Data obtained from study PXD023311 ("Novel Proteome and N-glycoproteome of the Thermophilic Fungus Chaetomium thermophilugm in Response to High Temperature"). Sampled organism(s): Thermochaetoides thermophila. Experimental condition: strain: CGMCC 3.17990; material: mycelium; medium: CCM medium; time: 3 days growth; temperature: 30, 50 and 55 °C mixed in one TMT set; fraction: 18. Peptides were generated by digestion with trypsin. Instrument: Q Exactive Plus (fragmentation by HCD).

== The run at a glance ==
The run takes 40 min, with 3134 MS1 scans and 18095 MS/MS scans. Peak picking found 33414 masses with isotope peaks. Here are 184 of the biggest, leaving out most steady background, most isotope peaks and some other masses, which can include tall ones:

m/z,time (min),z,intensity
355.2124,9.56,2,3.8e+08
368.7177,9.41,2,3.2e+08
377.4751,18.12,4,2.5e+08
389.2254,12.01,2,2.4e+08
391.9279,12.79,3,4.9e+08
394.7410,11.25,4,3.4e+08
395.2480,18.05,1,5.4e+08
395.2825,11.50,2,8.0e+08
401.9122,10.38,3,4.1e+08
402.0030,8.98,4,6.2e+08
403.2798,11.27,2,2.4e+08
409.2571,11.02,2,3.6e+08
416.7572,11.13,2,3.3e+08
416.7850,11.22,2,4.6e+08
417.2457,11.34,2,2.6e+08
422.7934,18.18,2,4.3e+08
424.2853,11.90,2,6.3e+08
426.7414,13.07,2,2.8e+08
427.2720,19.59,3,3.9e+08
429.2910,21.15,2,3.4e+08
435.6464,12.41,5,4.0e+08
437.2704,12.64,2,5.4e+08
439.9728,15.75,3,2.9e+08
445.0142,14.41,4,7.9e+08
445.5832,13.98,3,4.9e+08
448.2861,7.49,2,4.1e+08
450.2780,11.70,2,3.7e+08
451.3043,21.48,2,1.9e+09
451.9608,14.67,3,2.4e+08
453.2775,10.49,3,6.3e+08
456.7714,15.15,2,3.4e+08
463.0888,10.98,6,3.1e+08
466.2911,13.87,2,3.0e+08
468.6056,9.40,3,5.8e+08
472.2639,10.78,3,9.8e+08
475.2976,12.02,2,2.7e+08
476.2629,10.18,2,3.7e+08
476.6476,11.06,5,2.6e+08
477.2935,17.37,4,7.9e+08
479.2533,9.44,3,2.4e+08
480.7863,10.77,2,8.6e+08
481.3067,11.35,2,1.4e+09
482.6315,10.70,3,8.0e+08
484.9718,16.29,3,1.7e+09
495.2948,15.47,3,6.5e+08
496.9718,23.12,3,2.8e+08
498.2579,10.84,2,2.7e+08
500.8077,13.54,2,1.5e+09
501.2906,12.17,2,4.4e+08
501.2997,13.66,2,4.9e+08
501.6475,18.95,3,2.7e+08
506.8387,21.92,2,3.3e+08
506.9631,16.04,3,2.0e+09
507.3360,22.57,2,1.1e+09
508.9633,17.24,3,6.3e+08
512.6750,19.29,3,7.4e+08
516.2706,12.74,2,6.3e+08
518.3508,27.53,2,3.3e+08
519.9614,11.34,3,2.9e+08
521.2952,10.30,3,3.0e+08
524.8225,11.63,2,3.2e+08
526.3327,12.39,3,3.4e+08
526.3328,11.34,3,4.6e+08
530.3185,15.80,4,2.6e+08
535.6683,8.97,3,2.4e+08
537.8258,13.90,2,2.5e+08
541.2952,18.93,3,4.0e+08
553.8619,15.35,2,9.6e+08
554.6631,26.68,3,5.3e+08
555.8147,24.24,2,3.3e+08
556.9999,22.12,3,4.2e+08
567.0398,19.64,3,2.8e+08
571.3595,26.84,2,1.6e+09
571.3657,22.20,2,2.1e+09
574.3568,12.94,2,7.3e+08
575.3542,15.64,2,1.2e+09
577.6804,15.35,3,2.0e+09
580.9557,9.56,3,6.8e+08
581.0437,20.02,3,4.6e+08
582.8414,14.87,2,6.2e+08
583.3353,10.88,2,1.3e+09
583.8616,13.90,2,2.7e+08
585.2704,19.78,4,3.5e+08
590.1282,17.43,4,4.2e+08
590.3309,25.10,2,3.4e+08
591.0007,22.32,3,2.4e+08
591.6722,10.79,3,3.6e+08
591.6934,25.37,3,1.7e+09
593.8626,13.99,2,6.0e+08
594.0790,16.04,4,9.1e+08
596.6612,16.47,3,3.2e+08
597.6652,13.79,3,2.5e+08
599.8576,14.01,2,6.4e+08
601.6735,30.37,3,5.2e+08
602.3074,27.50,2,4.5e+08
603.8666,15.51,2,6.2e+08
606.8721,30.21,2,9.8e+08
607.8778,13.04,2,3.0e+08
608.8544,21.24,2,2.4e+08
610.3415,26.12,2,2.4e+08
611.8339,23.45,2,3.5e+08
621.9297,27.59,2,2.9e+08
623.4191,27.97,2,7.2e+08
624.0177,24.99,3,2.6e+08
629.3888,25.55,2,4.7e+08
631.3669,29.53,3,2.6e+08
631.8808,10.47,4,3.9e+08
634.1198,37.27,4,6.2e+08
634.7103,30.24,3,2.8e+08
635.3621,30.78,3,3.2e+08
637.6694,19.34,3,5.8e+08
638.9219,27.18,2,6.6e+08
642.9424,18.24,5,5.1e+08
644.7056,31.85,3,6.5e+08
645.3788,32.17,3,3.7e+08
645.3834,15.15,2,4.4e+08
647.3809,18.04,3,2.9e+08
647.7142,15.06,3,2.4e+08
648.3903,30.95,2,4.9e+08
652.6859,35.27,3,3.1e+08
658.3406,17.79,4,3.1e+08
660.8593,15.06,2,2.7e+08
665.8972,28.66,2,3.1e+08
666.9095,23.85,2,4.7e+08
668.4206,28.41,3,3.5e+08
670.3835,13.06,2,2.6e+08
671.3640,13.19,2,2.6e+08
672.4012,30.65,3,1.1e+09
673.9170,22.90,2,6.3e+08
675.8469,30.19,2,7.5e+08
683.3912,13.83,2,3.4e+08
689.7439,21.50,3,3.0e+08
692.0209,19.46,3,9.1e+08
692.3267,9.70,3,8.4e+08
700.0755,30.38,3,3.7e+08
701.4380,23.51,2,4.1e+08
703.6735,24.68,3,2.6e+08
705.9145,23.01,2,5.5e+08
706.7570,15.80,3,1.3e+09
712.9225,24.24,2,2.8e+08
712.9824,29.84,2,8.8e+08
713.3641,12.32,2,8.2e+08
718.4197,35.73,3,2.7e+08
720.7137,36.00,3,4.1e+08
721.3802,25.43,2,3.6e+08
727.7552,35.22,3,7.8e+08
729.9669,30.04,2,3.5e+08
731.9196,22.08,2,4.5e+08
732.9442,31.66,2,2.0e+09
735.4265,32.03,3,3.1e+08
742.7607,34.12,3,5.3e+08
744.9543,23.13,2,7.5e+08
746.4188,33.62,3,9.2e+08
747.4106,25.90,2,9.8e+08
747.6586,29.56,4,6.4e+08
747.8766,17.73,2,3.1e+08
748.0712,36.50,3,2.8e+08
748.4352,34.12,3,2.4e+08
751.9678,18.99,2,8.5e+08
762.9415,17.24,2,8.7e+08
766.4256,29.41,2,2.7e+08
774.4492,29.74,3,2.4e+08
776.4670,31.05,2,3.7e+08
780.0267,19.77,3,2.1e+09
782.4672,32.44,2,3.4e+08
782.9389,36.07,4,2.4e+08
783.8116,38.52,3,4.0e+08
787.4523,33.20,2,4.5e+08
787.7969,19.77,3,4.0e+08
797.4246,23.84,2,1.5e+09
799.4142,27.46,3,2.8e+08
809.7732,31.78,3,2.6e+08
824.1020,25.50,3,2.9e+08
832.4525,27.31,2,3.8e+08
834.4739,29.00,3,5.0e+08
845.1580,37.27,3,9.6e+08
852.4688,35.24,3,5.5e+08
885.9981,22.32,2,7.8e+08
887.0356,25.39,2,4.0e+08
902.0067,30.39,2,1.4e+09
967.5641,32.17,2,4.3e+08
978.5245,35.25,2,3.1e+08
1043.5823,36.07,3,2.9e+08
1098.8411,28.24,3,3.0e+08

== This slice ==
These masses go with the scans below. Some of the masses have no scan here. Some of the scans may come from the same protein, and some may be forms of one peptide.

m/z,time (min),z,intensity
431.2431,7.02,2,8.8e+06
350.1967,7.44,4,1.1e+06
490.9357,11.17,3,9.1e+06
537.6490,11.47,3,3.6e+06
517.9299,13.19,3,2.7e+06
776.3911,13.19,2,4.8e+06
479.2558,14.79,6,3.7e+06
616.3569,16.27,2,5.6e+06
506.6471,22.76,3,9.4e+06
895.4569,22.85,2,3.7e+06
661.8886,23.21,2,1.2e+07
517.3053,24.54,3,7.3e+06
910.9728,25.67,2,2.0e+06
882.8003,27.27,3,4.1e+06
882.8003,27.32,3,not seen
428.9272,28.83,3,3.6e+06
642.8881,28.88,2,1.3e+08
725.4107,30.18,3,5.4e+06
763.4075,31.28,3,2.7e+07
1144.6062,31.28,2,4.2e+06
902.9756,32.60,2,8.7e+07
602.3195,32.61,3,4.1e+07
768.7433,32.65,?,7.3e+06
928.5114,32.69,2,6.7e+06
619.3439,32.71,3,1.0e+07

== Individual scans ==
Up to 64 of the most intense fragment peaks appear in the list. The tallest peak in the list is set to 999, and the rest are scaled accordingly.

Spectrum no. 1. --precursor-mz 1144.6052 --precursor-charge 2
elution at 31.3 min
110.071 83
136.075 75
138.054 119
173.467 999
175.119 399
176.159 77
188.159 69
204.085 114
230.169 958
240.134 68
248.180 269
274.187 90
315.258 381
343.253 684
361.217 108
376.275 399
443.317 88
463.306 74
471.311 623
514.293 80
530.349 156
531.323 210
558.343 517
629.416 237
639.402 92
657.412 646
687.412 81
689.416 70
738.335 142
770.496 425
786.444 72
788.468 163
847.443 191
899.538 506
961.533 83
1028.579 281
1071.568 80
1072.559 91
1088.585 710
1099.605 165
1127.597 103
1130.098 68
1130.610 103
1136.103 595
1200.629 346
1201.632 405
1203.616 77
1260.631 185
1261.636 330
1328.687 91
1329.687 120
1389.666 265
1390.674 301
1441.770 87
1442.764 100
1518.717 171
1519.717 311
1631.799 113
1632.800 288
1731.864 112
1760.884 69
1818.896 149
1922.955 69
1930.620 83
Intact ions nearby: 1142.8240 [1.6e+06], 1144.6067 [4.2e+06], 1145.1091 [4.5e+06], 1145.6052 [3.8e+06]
Fragment assignments:
m/z 175.119: y1
m/z 230.169: intact tag
m/z 274.187: y2
m/z 315.258: a1
m/z 343.253: b1
m/z 361.217: y3
m/z 443.317: a2
m/z 471.311: b2
m/z 514.293: y5-NH3
m/z 530.349: a3
m/z 531.323: y5
m/z 558.343: b3
m/z 629.416: a4
m/z 639.402: b4-H2O
m/z 657.412: b4
m/z 687.412: y7
m/z 770.496: b5
m/z 847.443: y8
m/z 899.538: b6
m/z 1028.579: b7
m/z 1071.568: y10-NH3
m/z 1088.585: y10
m/z 1136.103: parent-NH3++
m/z 1200.629: b9
m/z 1201.632: b9 iso1
m/z 1203.616: y11
m/z 1260.631: y12
m/z 1328.687: b10
m/z 1329.687: b10 iso1
m/z 1389.666: y13
m/z 1390.674: y13 iso1
m/z 1441.770: b11
m/z 1442.764: b11 iso1
m/z 1518.717: y14
m/z 1519.717: y14 iso1
m/z 1631.799: y15
Peptide call: [+229.1629]-LQSVLEEGDQIC[+57.0215]GVGLSVR - very strong, 99%

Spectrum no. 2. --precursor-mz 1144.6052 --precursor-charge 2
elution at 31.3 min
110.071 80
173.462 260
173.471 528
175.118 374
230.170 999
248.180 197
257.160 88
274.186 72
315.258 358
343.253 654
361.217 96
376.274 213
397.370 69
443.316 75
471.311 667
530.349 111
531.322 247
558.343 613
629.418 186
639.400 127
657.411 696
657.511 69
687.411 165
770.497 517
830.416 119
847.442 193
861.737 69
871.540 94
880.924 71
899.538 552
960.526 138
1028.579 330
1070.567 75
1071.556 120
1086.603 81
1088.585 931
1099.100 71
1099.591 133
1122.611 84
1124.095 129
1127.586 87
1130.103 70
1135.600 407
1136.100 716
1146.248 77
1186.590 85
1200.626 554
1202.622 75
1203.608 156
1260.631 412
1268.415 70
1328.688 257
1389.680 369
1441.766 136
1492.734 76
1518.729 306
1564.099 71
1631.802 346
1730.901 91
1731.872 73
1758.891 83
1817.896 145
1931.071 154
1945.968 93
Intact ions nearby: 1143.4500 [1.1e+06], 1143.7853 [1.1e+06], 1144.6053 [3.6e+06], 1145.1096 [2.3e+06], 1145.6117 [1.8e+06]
Same precursor as scan 1 and at about the same time. The peaks in common include scan 1's y7, y8, y10, y11, y12, y13, y14 and y15.
Fragment assignments:
m/z 175.118: y1
m/z 230.170: intact tag
m/z 257.160: y2-NH3
m/z 274.186: y2
m/z 315.258: a1
m/z 343.253: b1
m/z 361.217: y3
m/z 443.316: a2
m/z 471.311: b2
m/z 530.349: a3
m/z 531.322: y5
m/z 558.343: b3
m/z 629.418: a4
m/z 639.400: b4-H2O
m/z 657.411: b4
m/z 687.411: y7
m/z 770.497: b5
m/z 830.416: y8-NH3
m/z 847.442: y8
m/z 871.540: a6
m/z 899.538: b6
m/z 960.526: y9
m/z 1028.579: b7
m/z 1070.567: y10-H2O
m/z 1071.556: y10-NH3
m/z 1088.585: y10
m/z 1135.600: parent-H2O++
m/z 1136.100: parent-NH3++
m/z 1186.590: y11-NH3
m/z 1200.626: b9
m/z 1203.608: y11
m/z 1260.631: y12
m/z 1328.688: b10
m/z 1389.680: y13
m/z 1441.766: b11
m/z 1518.729: y14
m/z 1631.802: y15
m/z 1817.896: y17
m/z 1945.968: y18
Peptide call: [+229.1629]-LQSVLEEGDQIC[+57.0215]GVGLSVR - very strong, 99%

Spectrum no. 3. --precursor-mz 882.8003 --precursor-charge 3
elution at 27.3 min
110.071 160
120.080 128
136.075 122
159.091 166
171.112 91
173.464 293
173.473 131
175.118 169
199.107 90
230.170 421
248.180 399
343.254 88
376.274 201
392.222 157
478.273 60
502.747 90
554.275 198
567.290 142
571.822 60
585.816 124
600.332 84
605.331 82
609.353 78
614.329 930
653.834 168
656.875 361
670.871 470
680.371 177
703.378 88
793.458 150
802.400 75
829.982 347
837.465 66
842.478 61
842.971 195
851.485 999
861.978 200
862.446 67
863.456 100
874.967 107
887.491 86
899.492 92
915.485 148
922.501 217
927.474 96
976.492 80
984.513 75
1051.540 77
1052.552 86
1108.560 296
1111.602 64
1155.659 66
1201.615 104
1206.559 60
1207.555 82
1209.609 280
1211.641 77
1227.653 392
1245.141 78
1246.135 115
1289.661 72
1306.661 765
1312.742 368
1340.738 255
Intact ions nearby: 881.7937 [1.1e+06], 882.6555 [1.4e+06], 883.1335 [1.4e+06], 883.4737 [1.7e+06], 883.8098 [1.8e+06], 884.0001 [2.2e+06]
Fragment assignments:
m/z 136.075: immonium Y
m/z 171.112: int. GI
m/z 175.118: y1
m/z 199.107: int. PT
m/z 230.170: intact tag
m/z 478.273: b6++
m/z 567.290: y5
m/z 585.816: b9++
m/z 614.329: b10++
m/z 653.834: y12++
m/z 670.871: b11++
m/z 680.371: y6
m/z 793.458: y7
m/z 922.501: y8
m/z 927.474: b16++
m/z 1051.540: y9
m/z 1052.552: b8-NH3
m/z 1108.560: y10
m/z 1209.609: y11
m/z 1227.653: b10
m/z 1306.661: y12
m/z 1312.742: a11
m/z 1340.738: b11
Peptide call: [+229.1629]-TRPLEEGGTGIPTGEELLSAYAR - very strong, 99%

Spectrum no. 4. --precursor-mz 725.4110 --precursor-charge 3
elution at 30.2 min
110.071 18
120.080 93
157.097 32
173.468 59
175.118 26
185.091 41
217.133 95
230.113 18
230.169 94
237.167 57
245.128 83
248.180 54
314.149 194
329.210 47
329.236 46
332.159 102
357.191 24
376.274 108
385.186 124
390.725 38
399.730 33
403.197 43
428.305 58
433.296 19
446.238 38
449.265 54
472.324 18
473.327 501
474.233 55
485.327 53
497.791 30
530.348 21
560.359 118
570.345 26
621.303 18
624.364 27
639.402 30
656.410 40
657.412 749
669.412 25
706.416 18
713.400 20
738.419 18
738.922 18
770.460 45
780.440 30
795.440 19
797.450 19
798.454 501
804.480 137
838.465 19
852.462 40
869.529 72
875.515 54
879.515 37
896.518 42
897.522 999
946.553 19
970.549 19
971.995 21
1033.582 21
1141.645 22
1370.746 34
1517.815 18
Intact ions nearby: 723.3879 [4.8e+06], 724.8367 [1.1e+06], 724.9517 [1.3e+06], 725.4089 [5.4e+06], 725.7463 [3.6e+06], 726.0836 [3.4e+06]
Fragment assignments:
m/z 120.080: immonium F
m/z 157.097: int. VG
m/z 185.091: int. PS
m/z 217.133: int. PF-CO
m/z 230.113: int. SAA
m/z 230.169: intact tag
m/z 237.167: y2++
m/z 245.128: int. PF
m/z 314.149: int. PFS-H2O
m/z 329.210: y4++
m/z 329.236: b1
m/z 332.159: int. PFS
m/z 376.274: y1
m/z 403.197: int. PFSA
m/z 428.305: b2
m/z 473.327: y2
m/z 474.233: int. PFSAA
m/z 485.327: b3
m/z 560.359: y3
m/z 621.303: int. PFSAAF
m/z 639.402: y4-H2O
m/z 657.412: y4
m/z 669.412: b5
m/z 770.460: a6
m/z 780.440: b6-H2O
m/z 798.454: b6
m/z 804.480: y5
m/z 869.529: a7
m/z 875.515: y6
m/z 879.515: b7-H2O
m/z 897.522: b7
m/z 946.553: y7
m/z 1033.582: y8
m/z 1141.645: b9
m/z 1370.746: b12
m/z 1517.815: b13
Peptide call: [+229.1629]-VVGPSEVPFSAAFPSPK[+229.1629] - very strong, 99%

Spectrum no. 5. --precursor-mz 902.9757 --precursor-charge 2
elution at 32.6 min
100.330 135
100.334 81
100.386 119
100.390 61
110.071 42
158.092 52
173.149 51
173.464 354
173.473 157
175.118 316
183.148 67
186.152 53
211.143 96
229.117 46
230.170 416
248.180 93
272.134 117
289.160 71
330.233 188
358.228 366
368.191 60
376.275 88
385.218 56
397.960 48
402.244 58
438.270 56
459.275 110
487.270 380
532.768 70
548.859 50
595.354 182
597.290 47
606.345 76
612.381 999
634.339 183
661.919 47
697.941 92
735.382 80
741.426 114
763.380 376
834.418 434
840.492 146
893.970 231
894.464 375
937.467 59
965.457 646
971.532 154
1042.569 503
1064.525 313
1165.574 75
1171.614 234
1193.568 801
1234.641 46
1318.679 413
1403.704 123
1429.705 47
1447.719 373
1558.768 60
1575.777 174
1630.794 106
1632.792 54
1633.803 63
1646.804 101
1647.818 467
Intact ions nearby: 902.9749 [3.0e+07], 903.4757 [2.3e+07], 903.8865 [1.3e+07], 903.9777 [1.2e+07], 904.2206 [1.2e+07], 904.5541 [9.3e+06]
Fragment assignments:
m/z 158.092: y1-NH3
m/z 175.118: y1
m/z 183.148: int. PL-CO
m/z 211.143: int. PL
m/z 229.117: int. VE
m/z 230.170: intact tag
m/z 272.134: y2-NH3
m/z 289.160: y2
m/z 330.233: a1
m/z 358.228: b1
m/z 385.218: y3-NH3
m/z 402.244: y3
m/z 438.270: int. PLLN
m/z 459.275: a2
m/z 487.270: b2
m/z 595.354: y5-NH3
m/z 606.345: a3
m/z 612.381: y5
m/z 634.339: b3
m/z 735.382: a4
m/z 741.426: y6
m/z 763.380: b4
m/z 834.418: b5
m/z 840.492: y7
m/z 893.970: parent-H2O++
m/z 894.464: parent-NH3++
m/z 937.467: a6
m/z 965.457: b6
m/z 971.532: y8
m/z 1042.569: y9
m/z 1064.525: b7
m/z 1165.574: a8
m/z 1171.614: y10
m/z 1193.568: b8
m/z 1318.679: y11
m/z 1403.704: b10
m/z 1429.705: y12-H2O
m/z 1447.719: y12
Peptide call: [+229.1629]-QEFEAMVEPLLNR - very strong, 99%

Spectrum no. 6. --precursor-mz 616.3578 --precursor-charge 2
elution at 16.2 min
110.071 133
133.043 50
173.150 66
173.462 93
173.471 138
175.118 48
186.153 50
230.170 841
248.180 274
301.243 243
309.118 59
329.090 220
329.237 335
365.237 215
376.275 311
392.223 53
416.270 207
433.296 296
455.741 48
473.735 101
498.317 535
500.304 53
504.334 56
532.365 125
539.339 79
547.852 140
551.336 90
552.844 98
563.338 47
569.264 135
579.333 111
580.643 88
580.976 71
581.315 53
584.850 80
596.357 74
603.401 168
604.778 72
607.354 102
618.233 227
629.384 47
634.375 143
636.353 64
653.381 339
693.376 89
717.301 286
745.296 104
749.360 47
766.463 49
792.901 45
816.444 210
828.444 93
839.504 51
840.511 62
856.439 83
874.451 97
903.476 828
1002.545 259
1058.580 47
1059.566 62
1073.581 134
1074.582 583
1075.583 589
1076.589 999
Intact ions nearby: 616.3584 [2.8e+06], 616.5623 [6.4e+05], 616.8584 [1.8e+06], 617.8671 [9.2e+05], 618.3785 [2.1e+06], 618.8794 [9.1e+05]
Fragment assignments:
m/z 230.170: intact tag
m/z 301.243: a1
m/z 329.237: b1
m/z 376.275: y1
m/z 416.270: b2
m/z 539.339: y2
m/z 551.336: a3
m/z 579.333: b3
m/z 596.357: y3
m/z 607.354: parent-H2O++
m/z 636.353: b4
m/z 653.381: y4
m/z 693.376: b5
m/z 816.444: y5
m/z 828.444: a6
m/z 856.439: b6
m/z 903.476: y6
Peptide call: [+229.1629]-VSYGGYK[+229.1629] - very strong, 99%

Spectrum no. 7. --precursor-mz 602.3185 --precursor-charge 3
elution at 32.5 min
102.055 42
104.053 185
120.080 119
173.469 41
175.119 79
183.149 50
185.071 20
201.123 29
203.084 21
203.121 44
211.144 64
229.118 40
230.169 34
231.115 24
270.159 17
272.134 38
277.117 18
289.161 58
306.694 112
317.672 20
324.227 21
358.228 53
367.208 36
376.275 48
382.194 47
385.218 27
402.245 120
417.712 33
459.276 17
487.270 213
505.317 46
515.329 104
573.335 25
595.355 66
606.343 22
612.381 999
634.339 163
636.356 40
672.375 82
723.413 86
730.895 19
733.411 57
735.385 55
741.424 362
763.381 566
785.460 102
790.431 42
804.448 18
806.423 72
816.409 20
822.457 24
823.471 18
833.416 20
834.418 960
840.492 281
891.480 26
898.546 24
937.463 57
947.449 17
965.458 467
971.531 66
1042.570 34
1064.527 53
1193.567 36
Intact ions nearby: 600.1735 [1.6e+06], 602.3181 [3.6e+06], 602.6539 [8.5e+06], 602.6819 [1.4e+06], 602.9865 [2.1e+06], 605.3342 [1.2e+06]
Same neutral mass as scan 5, in a different charge state and at about the same time. Recurring here: that scan's y1, y2, y3, y5, y6, y7, y8 and y9.
Fragment assignments:
m/z 102.055: immonium E
m/z 104.053: immonium M
m/z 120.080: immonium F
m/z 175.119: y1
m/z 183.149: int. PL-CO
m/z 201.123: int. VE-CO
m/z 203.084: int. AM
m/z 203.121: int. MV-CO
m/z 211.144: int. PL
m/z 229.118: int. VE
m/z 230.169: intact tag
m/z 231.115: int. MV
m/z 272.134: y2-NH3
m/z 277.117: int. EF
m/z 289.161: y2
m/z 306.694: y5++
m/z 324.227: int. PLL
m/z 358.228: b1
m/z 385.218: y3-NH3
m/z 402.245: y3
m/z 459.276: a2
m/z 487.270: b2
m/z 515.329: y4
m/z 595.355: y5-NH3
m/z 606.343: a3
m/z 612.381: y5
m/z 634.339: b3
m/z 723.413: y6-H2O
m/z 735.385: a4
m/z 741.424: y6
m/z 763.381: b4
m/z 806.423: a5
m/z 816.409: b5-H2O
m/z 823.471: y7-NH3
m/z 834.418: b5
m/z 840.492: y7
m/z 937.463: a6
m/z 947.449: b6-H2O
m/z 965.458: b6
m/z 971.531: y8
m/z 1042.570: y9
m/z 1064.527: b7
m/z 1193.567: b8
Peptide call: [+229.1629]-QEFEAMVEPLLNR - very strong, 99%

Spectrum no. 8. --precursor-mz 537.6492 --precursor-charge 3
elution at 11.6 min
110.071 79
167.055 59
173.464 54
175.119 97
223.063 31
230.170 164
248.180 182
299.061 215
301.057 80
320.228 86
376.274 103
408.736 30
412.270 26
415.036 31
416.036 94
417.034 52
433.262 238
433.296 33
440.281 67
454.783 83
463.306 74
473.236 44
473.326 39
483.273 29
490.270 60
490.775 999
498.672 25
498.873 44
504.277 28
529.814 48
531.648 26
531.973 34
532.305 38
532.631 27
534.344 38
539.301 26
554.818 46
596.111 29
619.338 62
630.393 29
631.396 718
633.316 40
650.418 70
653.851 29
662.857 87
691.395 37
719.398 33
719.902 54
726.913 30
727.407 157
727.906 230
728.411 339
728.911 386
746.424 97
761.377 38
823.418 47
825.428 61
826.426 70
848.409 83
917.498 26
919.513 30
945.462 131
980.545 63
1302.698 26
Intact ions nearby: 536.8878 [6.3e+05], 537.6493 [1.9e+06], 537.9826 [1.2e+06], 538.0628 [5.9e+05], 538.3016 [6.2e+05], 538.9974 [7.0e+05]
Fragment assignments:
m/z 230.170: intact tag
m/z 376.274: y1
m/z 433.262: b3++
m/z 463.306: y2
m/z 490.775: b4++
m/z 531.648: parent-H2O+++
m/z 531.973: parent-NH3+++
m/z 532.305: parent-NH3+++ iso1
m/z 534.344: y3
m/z 539.301: b5++
m/z 631.396: y4
m/z 728.411: y5-H2O
m/z 746.424: y5
m/z 980.545: b4
Peptide call: [+229.1629]-K[+229.1629]YDDPASK[+229.1629] - very strong, 99%
Likely also present: [+229.1629]-RAPLPSQEESLR/3 at m/z 537.97, with y1 175.119, y4 504.277, y5 633.316, y6 761.377, y7 848.409, y8 945.462

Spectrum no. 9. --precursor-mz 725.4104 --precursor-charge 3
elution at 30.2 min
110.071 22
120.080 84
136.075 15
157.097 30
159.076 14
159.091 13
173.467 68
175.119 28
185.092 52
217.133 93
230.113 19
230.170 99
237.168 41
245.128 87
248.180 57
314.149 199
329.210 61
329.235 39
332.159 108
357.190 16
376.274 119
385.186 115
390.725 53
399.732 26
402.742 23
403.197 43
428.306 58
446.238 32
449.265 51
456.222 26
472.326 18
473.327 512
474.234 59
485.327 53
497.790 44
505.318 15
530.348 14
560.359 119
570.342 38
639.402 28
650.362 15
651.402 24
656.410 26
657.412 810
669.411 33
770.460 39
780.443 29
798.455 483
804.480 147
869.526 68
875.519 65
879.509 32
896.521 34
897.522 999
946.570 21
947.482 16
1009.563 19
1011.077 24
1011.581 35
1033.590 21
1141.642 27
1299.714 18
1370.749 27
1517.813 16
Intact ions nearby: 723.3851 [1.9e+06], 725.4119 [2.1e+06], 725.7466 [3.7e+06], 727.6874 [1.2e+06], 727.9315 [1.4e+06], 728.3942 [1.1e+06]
Same precursor as scan 4 and at about the same time. Recurring here: that scan's y2, y2++, y3, y4, y4++, y5, y6 and y8.
Fragment assignments:
m/z 120.080: immonium F
m/z 157.097: int. VG
m/z 159.076: int. SA
m/z 185.092: int. PS
m/z 217.133: int. PF-CO
m/z 230.113: int. SAA
m/z 230.170: intact tag
m/z 237.168: y2++
m/z 245.128: int. PF
m/z 314.149: int. PFS-H2O
m/z 329.210: y4++
m/z 329.235: b1
m/z 332.159: int. PFS
m/z 376.274: y1
m/z 402.742: y5++
m/z 403.197: int. PFSA
m/z 428.306: b2
m/z 473.327: y2
m/z 474.234: int. PFSAA
m/z 485.327: b3
m/z 560.359: y3
m/z 639.402: y4-H2O
m/z 651.402: b5-H2O
m/z 657.412: y4
m/z 669.411: b5
m/z 770.460: a6
m/z 780.443: b6-H2O
m/z 798.455: b6
m/z 804.480: y5
m/z 869.526: a7
m/z 875.519: y6
m/z 879.509: b7-H2O
m/z 897.522: b7
m/z 1033.590: y8
m/z 1141.642: b9
m/z 1299.714: b11
m/z 1370.749: b12
m/z 1517.813: b13
Peptide call: [+229.1629]-VVGPSEVPFSAAFPSPK[+229.1629] - very strong, 99%

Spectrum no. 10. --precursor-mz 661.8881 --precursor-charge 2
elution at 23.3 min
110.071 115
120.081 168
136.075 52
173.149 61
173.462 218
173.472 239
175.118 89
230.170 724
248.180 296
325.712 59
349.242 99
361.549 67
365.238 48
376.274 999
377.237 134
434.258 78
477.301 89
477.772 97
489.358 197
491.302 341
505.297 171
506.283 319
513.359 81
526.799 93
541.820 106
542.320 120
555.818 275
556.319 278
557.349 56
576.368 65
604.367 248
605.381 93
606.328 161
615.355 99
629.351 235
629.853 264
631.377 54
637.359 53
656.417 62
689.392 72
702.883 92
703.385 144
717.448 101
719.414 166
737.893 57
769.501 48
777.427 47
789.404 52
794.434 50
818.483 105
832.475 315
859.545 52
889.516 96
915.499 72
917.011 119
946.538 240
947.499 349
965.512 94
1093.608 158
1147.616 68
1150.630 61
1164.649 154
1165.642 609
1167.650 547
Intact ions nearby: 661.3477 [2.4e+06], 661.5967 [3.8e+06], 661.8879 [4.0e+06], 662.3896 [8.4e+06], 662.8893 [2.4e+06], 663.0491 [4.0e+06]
Fragment assignments:
m/z 120.081: immonium F
m/z 230.170: intact tag
m/z 349.242: a1
m/z 376.274: y1
m/z 377.237: b1
m/z 434.258: b2
m/z 477.301: a3
m/z 491.302: y2
m/z 505.297: b3
m/z 576.368: a4
m/z 604.367: b4
m/z 606.328: y3
m/z 717.448: b5
m/z 719.414: y4
m/z 818.483: y5
m/z 832.475: b6
m/z 889.516: y6
m/z 946.538: y7
m/z 947.499: b7
Peptide call: [+229.1629]-FGAVIDDK[+229.1629] - very strong, 99%

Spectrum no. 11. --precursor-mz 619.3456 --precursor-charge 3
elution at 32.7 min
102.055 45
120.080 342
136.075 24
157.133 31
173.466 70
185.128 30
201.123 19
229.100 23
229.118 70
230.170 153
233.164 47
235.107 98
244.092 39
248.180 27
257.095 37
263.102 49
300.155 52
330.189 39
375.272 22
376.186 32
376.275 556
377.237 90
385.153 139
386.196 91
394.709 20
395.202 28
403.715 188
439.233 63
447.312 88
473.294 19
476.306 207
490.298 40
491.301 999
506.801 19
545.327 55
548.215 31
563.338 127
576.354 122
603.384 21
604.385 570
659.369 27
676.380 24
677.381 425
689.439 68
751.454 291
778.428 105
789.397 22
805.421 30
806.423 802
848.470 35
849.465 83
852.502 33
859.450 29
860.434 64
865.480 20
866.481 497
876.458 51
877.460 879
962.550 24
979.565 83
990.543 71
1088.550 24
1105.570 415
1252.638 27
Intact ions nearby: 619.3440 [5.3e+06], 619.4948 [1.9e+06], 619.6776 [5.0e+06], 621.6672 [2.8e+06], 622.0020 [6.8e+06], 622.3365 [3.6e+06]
Fragment assignments:
m/z 102.055: immonium E
m/z 120.080: immonium F
m/z 157.133: int. AI-CO
m/z 185.128: int. AI
m/z 201.123: int. ID-CO
m/z 229.118: int. ID
m/z 230.170: intact tag
m/z 235.107: int. DF-CO
m/z 244.092: int. NE
m/z 263.102: int. DF
m/z 300.155: int. AID
m/z 376.186: int. IDF
m/z 376.275: y1
m/z 377.237: b1
m/z 473.294: y2-H2O
m/z 476.306: b2
m/z 491.301: y2
m/z 545.327: b3-H2O
m/z 563.338: b3
m/z 604.385: y3
m/z 659.369: b4-H2O
m/z 677.381: b4
m/z 751.454: y4
m/z 778.428: a5
m/z 789.397: b5-NH3
m/z 806.423: b5
m/z 848.470: y5-H2O
m/z 849.465: a6
m/z 859.450: b6-H2O
m/z 860.434: b6-NH3
m/z 866.481: y5
m/z 877.460: b6
m/z 962.550: a7
m/z 979.565: y6
m/z 990.543: b7
m/z 1088.550: b8-NH3
m/z 1105.570: b8
m/z 1252.638: b9
Peptide call: [+229.1629]-FVSNEAIDFLDK[+229.1629] - very strong, 99%

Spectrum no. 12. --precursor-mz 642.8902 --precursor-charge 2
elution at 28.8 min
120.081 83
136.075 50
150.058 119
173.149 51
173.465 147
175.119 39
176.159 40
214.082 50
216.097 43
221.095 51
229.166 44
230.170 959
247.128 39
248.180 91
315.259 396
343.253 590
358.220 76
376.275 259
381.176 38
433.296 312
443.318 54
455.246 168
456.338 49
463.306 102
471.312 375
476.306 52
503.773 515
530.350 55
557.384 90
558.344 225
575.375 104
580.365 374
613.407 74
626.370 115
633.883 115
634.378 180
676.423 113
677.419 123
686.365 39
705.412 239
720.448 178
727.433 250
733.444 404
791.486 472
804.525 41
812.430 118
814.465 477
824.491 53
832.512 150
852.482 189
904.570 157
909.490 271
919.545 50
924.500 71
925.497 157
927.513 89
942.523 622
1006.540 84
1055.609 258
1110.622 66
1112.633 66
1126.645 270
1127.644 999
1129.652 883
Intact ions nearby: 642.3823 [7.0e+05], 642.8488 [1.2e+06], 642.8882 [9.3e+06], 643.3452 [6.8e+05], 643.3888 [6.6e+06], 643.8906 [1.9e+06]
Fragment assignments:
m/z 120.081: immonium F
m/z 216.097: int. QS
m/z 230.170: intact tag
m/z 315.259: a1
m/z 343.253: b1
m/z 376.275: y1
m/z 433.296: y2
m/z 443.318: a2
m/z 471.312: b2
m/z 530.350: a3
m/z 558.344: b3
m/z 580.365: y3
m/z 633.883: parent-H2O++
m/z 634.378: parent-NH3++
m/z 677.419: a4
m/z 705.412: b4
m/z 727.433: y4
m/z 814.465: y5
m/z 824.491: a5
m/z 852.482: b5
m/z 925.497: y6-NH3
m/z 942.523: y6
Peptide call: [+229.1629]-IQSFFGK[+229.1629] - very strong, 99%

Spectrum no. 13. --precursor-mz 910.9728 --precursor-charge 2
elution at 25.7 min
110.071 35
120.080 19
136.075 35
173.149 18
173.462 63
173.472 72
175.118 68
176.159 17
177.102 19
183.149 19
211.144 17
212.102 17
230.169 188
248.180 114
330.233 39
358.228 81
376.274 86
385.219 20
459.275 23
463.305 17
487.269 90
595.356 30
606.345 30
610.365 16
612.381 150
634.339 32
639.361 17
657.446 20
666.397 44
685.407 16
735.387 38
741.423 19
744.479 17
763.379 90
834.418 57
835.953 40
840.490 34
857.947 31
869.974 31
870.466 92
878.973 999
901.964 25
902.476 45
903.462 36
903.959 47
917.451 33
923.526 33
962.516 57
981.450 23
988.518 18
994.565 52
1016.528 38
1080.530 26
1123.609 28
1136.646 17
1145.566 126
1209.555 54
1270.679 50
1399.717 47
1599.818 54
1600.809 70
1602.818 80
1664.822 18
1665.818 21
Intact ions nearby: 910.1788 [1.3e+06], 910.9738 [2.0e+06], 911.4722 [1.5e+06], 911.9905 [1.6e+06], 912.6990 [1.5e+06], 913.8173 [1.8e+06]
Against scan 5, the neutral mass is about 15.99 Da heavier. The peaks in common include that scan's b2, b3, b4, b5, y1, y5, y6 and y7. Moved by the same mass: that scan's b6 to 981.450, b8 to 1209.555.
Fragment assignments:
m/z 120.080: immonium F
m/z 175.118: y1
m/z 230.169: intact tag
m/z 330.233: a1
m/z 358.228: b1
m/z 385.219: y3-NH3
m/z 459.275: a2
m/z 487.269: b2
m/z 595.356: y5-NH3
m/z 606.345: a3
m/z 612.381: y5
m/z 634.339: b3
m/z 735.387: a4
m/z 741.423: y6
m/z 763.379: b4
m/z 834.418: b5
m/z 840.490: y7
m/z 878.973: parent-CH4SO++
m/z 901.964: parent-H2O++
m/z 917.451: b6-CH4SO
m/z 923.526: y8-CH4SO
m/z 981.450: b6
m/z 994.565: y9-CH4SO
m/z 1016.528: b7-CH4SO
m/z 1123.609: y10-CH4SO
m/z 1145.566: b8-CH4SO
m/z 1209.555: b8
m/z 1270.679: y11-CH4SO
m/z 1399.717: y12-CH4SO
Peptide call: [+229.1629]-QEFEAM[+15.9949]VEPLLNR - very strong, 99%

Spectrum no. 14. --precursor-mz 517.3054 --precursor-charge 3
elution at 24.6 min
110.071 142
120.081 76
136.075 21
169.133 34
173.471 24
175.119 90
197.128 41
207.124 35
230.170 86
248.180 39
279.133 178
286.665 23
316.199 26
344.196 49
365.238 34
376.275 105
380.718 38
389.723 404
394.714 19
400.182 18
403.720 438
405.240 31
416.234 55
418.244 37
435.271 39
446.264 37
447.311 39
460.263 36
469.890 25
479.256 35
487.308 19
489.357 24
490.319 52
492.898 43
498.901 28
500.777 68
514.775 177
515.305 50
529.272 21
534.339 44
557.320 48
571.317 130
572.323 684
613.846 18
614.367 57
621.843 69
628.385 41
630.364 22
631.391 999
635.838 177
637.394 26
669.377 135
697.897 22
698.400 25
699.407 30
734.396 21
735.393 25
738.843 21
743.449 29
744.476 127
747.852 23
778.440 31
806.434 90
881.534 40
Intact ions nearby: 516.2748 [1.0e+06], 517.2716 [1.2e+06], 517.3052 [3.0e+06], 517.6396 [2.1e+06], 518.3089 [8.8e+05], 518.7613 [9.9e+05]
Fragment assignments:
m/z 110.071: immonium H
m/z 120.081: immonium F
m/z 169.133: int. PV-CO
m/z 175.119: y1
m/z 197.128: int. PV
m/z 230.170: intact tag
m/z 316.199: y5++
m/z 344.196: int. PVF
m/z 394.714: b6-H2O++
m/z 403.720: b6++
m/z 416.234: b2
m/z 418.244: y3-NH3
m/z 435.271: y3
m/z 460.263: b7++
m/z 487.308: a3
m/z 515.305: b3
m/z 534.339: y4
m/z 572.323: b4
m/z 614.367: y5-NH3
m/z 631.391: y5
m/z 669.377: b5
m/z 744.476: y6
m/z 778.440: a6
m/z 806.434: b6
m/z 881.534: y7
Peptide call: [+229.1629]-DAVGPHIPVFLR - very strong, 99%

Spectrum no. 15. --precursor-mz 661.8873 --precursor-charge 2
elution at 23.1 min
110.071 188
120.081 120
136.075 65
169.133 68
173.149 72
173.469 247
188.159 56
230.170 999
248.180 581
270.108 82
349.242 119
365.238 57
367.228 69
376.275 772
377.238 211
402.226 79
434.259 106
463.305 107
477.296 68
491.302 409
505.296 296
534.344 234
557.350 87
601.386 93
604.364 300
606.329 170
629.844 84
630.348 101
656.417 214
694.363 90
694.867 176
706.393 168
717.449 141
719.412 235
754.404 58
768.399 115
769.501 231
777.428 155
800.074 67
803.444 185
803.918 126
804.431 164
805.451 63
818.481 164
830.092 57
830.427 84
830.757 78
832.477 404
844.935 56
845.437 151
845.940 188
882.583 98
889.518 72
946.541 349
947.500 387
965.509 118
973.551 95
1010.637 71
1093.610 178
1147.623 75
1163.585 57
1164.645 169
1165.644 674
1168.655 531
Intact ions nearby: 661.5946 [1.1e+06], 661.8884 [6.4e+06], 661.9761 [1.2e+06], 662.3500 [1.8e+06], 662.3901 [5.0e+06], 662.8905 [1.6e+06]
Same precursor as scan 10 and at about the same time. The peaks in common include that scan's b7, y1, y2, y3, y4, y5, y6 and y7.
Fragment assignments:
m/z 120.081: immonium F
m/z 230.170: intact tag
m/z 349.242: a1
m/z 376.275: y1
m/z 377.238: b1
m/z 434.259: b2
m/z 477.296: a3
m/z 491.302: y2
m/z 505.296: b3
m/z 604.364: b4
m/z 606.329: y3
m/z 717.449: b5
m/z 719.412: y4
m/z 818.481: y5
m/z 832.477: b6
m/z 889.518: y6
m/z 946.541: y7
m/z 947.500: b7
Peptide call: [+229.1629]-FGAVIDDK[+229.1629] - very strong, 99%

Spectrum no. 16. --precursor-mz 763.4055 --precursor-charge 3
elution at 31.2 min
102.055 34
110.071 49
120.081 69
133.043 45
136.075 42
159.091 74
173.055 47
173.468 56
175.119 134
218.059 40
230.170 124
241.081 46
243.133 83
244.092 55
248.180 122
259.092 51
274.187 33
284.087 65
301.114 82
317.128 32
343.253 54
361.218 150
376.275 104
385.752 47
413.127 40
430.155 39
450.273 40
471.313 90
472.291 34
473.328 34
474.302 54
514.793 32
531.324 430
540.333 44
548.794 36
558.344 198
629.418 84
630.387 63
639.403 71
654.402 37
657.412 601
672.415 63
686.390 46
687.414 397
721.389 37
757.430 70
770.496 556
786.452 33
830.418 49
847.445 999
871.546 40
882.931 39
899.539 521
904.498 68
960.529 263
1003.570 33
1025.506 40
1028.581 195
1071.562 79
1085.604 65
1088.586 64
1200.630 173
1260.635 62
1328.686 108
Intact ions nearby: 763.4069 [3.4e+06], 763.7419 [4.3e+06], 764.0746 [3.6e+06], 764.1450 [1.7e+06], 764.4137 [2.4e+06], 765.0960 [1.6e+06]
The same neutral mass as scan 1, in a different charge state and at about the same time. Recurring here: that scan's y1, y2, y3, y5, y7, y8, y10 and y12.
Fragment assignments:
m/z 102.055: immonium E
m/z 133.043: immonium C(cam)
m/z 173.055: int. GD
m/z 175.119: y1
m/z 218.059: int. C[+57.0215]G
m/z 230.170: intact tag
m/z 241.081: int. EE-H2O
m/z 243.133: int. LE
m/z 244.092: int. DQ
m/z 259.092: int. EE
m/z 274.187: y2
m/z 301.114: int. GDQ
m/z 317.128: int. C[+57.0215]GV
m/z 343.253: b1
m/z 361.218: y3
m/z 430.155: int. EGDQ
m/z 471.313: b2
m/z 474.302: y4
m/z 531.324: y5
m/z 540.333: b3-H2O
m/z 558.344: b3
m/z 629.418: a4
m/z 630.387: y6
m/z 639.403: b4-H2O
m/z 657.412: b4
m/z 687.414: y7
m/z 770.496: b5
m/z 830.418: y8-NH3
m/z 847.445: y8
m/z 871.546: a6
m/z 899.539: b6
m/z 960.529: y9
m/z 1028.581: b7
m/z 1071.562: y10-NH3
m/z 1085.604: b8
m/z 1088.586: y10
m/z 1200.630: b9
m/z 1260.635: y12
m/z 1328.686: b10
Peptide call: [+229.1629]-LQSVLEEGDQIC[+57.0215]GVGLSVR - very strong, 99%

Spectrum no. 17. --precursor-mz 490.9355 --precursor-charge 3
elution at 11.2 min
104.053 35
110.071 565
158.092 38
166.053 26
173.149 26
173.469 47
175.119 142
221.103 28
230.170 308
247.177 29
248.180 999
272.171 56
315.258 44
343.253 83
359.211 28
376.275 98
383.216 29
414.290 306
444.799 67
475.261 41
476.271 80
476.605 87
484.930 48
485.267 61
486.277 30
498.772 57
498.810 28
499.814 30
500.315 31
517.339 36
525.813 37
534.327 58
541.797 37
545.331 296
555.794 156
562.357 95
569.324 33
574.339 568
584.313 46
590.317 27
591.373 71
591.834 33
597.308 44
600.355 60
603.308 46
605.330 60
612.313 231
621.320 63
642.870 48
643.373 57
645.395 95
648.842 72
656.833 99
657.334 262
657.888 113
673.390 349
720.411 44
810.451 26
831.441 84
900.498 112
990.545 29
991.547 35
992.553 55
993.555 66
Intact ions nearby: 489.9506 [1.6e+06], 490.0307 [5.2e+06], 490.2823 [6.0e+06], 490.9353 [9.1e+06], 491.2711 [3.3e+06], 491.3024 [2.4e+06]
Fragment assignments: none
Peptide call: unidentified

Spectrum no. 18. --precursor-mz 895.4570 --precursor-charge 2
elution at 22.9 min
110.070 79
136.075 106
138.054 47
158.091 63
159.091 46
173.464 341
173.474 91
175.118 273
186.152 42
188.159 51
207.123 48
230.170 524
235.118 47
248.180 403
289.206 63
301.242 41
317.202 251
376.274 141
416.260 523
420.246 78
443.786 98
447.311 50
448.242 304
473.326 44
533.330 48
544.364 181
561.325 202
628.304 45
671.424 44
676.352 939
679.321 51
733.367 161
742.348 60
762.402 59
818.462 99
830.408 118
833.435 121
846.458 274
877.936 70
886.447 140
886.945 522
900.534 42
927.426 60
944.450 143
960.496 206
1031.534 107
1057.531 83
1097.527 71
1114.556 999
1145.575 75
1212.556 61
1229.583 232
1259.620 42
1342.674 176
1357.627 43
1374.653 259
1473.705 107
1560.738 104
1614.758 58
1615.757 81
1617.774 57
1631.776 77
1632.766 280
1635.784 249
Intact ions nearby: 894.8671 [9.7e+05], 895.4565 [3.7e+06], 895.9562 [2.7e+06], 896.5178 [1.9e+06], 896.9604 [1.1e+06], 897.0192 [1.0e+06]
Fragment assignments:
m/z 158.091: y1-NH3
m/z 175.118: y1
m/z 230.170: intact tag
m/z 289.206: a1
m/z 317.202: b1
m/z 416.260: y3
m/z 420.246: a2
m/z 448.242: b2
m/z 533.330: a3
m/z 561.325: b3
m/z 628.304: y5-NH3
m/z 676.352: b4
m/z 733.367: b5
m/z 742.348: y6-NH3
m/z 818.462: a6
m/z 830.408: y7
m/z 846.458: b6
m/z 886.447: parent-H2O++
m/z 886.945: parent-NH3++
m/z 927.426: y8-NH3
m/z 944.450: y8
m/z 960.496: b7
m/z 1031.534: b8
m/z 1057.531: y9
m/z 1097.527: y10-NH3
m/z 1114.556: y10
m/z 1145.575: b9
m/z 1212.556: y11-NH3
m/z 1229.583: y11
m/z 1259.620: b10
m/z 1342.674: y12
m/z 1357.627: b11-NH3
m/z 1374.653: b11
m/z 1473.705: y13
Peptide call: [+229.1629]-SMLDGLNANNDQLR - very strong, 99%

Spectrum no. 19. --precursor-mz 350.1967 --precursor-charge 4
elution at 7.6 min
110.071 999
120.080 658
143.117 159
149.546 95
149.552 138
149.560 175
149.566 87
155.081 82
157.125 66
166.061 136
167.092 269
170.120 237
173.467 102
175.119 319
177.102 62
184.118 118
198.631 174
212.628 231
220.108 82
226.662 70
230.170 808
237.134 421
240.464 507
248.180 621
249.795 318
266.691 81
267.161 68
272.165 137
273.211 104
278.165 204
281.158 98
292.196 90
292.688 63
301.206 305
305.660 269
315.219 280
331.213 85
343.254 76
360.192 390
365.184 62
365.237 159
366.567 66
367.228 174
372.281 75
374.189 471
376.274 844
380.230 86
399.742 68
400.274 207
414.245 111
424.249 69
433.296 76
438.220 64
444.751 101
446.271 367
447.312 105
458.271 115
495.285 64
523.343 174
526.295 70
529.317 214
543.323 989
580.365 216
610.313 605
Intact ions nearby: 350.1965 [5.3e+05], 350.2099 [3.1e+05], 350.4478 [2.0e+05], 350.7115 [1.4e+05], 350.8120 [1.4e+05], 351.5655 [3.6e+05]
Fragment assignments:
m/z 110.071: immonium H
m/z 120.080: immonium F
m/z 212.628: b1++
m/z 230.170: intact tag
m/z 249.795: b4+++
m/z 305.660: b3++
m/z 365.184: b4-H2O++
m/z 374.189: b4++
m/z 376.274: y1
m/z 424.249: b1
m/z 438.220: b6++
m/z 495.285: b2
m/z 523.343: y2
m/z 580.365: y3
m/z 610.313: b3
Peptide call: [+229.1629]-H[+57.0215]ADHAGFK[+229.1629] - moderate, 70%

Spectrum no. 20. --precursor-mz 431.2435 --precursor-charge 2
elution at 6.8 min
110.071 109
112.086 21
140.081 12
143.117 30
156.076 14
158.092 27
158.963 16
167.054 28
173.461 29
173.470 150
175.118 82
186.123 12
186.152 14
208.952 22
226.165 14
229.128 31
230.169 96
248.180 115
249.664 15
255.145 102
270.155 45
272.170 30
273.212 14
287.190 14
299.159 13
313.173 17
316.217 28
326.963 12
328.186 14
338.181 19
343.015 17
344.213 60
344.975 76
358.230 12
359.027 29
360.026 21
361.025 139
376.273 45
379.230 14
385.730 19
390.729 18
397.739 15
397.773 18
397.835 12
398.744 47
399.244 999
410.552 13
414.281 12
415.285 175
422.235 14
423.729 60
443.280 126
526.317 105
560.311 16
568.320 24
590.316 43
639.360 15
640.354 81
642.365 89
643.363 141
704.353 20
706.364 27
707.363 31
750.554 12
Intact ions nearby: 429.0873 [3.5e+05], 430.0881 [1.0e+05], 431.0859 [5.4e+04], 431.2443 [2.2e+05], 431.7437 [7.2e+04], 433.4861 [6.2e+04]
Fragment assignments: none
Peptide call: unknown

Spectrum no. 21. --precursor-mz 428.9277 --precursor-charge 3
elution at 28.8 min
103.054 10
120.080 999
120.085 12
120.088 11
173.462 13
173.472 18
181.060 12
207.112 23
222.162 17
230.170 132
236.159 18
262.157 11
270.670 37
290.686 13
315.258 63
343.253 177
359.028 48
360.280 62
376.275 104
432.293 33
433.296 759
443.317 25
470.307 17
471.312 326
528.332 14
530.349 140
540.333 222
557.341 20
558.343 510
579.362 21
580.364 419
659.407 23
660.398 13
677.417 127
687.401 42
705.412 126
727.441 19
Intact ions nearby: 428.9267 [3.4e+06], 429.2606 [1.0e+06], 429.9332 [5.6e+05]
Same neutral mass as scan 12, in a different charge state and at about the same time. Shared peaks include that scan's b1, b2, b3, b4, y1, y2 and y3.
Fragment assignments:
m/z 120.080: immonium F
m/z 230.170: intact tag
m/z 290.686: y3++
m/z 315.258: a1
m/z 343.253: b1
m/z 376.275: y1
m/z 433.296: y2
m/z 443.317: a2
m/z 471.312: b2
m/z 530.349: a3
m/z 540.333: b3-H2O
m/z 558.343: b3
m/z 580.364: y3
m/z 677.417: a4
m/z 687.401: b4-H2O
m/z 705.412: b4
Peptide call: [+229.1629]-IQSFFGK[+229.1629] - very strong, 99%

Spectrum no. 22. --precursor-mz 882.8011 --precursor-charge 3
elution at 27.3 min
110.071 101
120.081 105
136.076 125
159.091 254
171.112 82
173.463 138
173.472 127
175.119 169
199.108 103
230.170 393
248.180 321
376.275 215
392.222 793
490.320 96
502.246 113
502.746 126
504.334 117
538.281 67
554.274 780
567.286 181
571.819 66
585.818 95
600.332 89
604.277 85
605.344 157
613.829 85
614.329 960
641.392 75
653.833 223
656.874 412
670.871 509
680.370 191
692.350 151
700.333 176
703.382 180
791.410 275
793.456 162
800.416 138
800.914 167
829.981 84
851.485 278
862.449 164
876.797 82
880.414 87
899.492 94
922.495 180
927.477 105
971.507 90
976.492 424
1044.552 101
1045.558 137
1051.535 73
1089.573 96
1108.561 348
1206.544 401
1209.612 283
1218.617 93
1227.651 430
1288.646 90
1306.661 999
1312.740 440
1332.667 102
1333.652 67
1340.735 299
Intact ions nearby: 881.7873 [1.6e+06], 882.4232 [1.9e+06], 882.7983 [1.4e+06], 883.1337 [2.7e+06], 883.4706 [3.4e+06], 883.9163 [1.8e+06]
The same precursor as scan 3 and at about the same time. The peaks in common include that scan's y6, y7, y8, y9, y10, y11, y12 and y12++.
Fragment assignments:
m/z 136.076: immonium Y
m/z 175.119: y1
m/z 230.170: intact tag
m/z 567.286: y5
m/z 585.818: b9++
m/z 614.329: b10++
m/z 653.833: y12++
m/z 670.871: b11++
m/z 680.370: y6
m/z 793.456: y7
m/z 876.797: parent-H2O+++
m/z 922.495: y8
m/z 927.477: b16++
m/z 1051.535: y9
m/z 1108.561: y10
m/z 1209.612: y11
m/z 1227.651: b10
m/z 1288.646: y12-H2O
m/z 1306.661: y12
m/z 1312.740: a11
m/z 1340.735: b11
Peptide call: [+229.1629]-TRPLEEGGTGIPTGEELLSAYAR - very strong, 99%

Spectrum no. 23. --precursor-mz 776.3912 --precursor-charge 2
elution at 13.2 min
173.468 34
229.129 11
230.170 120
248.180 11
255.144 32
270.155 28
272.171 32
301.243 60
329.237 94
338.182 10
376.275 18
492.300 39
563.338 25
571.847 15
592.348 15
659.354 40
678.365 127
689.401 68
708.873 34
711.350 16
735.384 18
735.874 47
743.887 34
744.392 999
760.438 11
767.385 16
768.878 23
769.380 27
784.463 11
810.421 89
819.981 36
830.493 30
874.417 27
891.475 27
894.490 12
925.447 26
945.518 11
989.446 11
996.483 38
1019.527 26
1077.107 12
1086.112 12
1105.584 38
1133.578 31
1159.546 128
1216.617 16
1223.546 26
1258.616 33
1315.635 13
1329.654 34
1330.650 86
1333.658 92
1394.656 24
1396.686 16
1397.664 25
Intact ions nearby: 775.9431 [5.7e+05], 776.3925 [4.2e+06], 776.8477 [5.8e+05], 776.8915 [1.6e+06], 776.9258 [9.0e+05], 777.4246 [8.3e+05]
Fragment assignments:
m/z 230.170: intact tag
m/z 255.144: y2-NH3
m/z 272.171: y2
m/z 301.243: a1
m/z 329.237: b1
m/z 492.300: b2
m/z 563.338: b3
m/z 678.365: b4
m/z 711.350: y6-CH4SO
m/z 744.392: parent-CH4SO++
m/z 767.385: parent-H2O++
m/z 810.421: y7-CH4SO
m/z 874.417: y7
m/z 891.475: b6
m/z 925.447: y8-CH4SO
m/z 989.446: y8
m/z 996.483: y9-CH4SO
m/z 1019.527: b7
m/z 1105.584: a8
m/z 1133.578: b8
m/z 1159.546: y10-CH4SO
m/z 1216.617: b9-CH4SO
m/z 1223.546: y10
Peptide call: [+229.1629]-VYADVNQNM[+15.9949]PR - very strong, 99%

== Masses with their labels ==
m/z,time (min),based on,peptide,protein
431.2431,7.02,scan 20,no label,-
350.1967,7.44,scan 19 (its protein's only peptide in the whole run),[+229.1629]-H[+57.0215]ADHAGFK[+229.1629] (uncertain),"Putative translation initiation factor (G0SGE7), if the peptide is right (rests on one peptide)"
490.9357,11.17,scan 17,no label,-
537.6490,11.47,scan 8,[+229.1629]-K[+229.1629]YDDPASK[+229.1629],PSD2
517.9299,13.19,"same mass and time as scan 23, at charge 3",[+229.1629]-VYADVNQNM[+15.9949]PR,Casein kinase II subunit alpha (G0SF20)
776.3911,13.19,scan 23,[+229.1629]-VYADVNQNM[+15.9949]PR,Casein kinase II subunit alpha (G0SF20)
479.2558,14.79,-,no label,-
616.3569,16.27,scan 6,[+229.1629]-VSYGGYK[+229.1629],PSD2
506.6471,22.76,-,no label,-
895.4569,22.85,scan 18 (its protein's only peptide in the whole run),[+229.1629]-SMLDGLNANNDQLR,SGF29 C-terminal domain-containing protein (G0S9Z9) (rests on one peptide)
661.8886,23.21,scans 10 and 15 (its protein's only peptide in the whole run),[+229.1629]-FGAVIDDK[+229.1629],Thioredoxin domain-containing protein (G0S5F4) (rests on one peptide)
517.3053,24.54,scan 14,[+229.1629]-DAVGPHIPVFLR,NADH:flavin oxidoreductase/NADH oxidase N-terminal domain-containing protein (G0S9V6)
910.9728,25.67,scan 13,[+229.1629]-QEFEAM[+15.9949]VEPLLNR,Uncharacterized protein (G0S8H3)
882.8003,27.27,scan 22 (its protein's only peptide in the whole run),[+229.1629]-TRPLEEGGTGIPTGEELLSAYAR,CP-type G domain-containing protein (G0SE18) (rests on one peptide)
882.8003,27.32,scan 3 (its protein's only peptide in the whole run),[+229.1629]-TRPLEEGGTGIPTGEELLSAYAR,CP-type G domain-containing protein (G0SE18) (rests on one peptide)
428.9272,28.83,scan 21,[+229.1629]-IQSFFGK[+229.1629],Uncharacterized protein (G0S8H3)
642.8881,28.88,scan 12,[+229.1629]-IQSFFGK[+229.1629],Uncharacterized protein (G0S8H3)
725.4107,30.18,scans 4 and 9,[+229.1629]-VVGPSEVPFSAAFPSPK[+229.1629],NADH:flavin oxidoreductase/NADH oxidase N-terminal domain-containing protein (G0S9V6)
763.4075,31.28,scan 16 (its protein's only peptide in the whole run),[+229.1629]-LQSVLEEGDQIC[+57.0215]GVGLSVR,Putative translation initiation factor (G0SGE7) (rests on one peptide)
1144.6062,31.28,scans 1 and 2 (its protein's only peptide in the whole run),[+229.1629]-LQSVLEEGDQIC[+57.0215]GVGLSVR,Putative translation initiation factor (G0SGE7) (rests on one peptide)
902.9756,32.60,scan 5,[+229.1629]-QEFEAMVEPLLNR,Uncharacterized protein (G0S8H3)
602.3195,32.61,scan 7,[+229.1629]-QEFEAMVEPLLNR,Uncharacterized protein (G0S8H3)
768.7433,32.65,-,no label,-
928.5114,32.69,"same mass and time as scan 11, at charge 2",[+229.1629]-FVSNEAIDFLDK[+229.1629],Casein kinase II subunit alpha (G0SF20)
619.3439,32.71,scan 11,[+229.1629]-FVSNEAIDFLDK[+229.1629],Casein kinase II subunit alpha (G0SF20)

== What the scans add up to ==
- Scans 4, 9 and 14: 2 peptides of NADH:flavin oxidoreductase/NADH oxidase N-terminal domain-containing protein (CTHT_0047330, G0S9V6, Chaetomium thermophilum). These scans cover residues 170-186 and 261-272 of its 424 residues.
- Scans 5, 7, 12, 13 and 21: 2 peptides of Uncharacterized protein (CTHT_0029880, G0S8H3, Chaetomium thermophilum). These scans cover residues 302-314 and 352-358 of its 757 residues.
- Scans 6 and 8: 2 peptides of Phosphatidylserine decarboxylase proenzyme 2 (PSD2, G0SDP0, Chaetomium thermophilum). These scans cover residues 738-744 and 806-813 of its 1113 residues.
- Scans 11 and 23: 2 peptides of Casein kinase II subunit alpha (CTHT_0060510, G0SF20, Chaetomium thermophilum). These scans cover residues 95-105 and 382-393 of its 436 residues.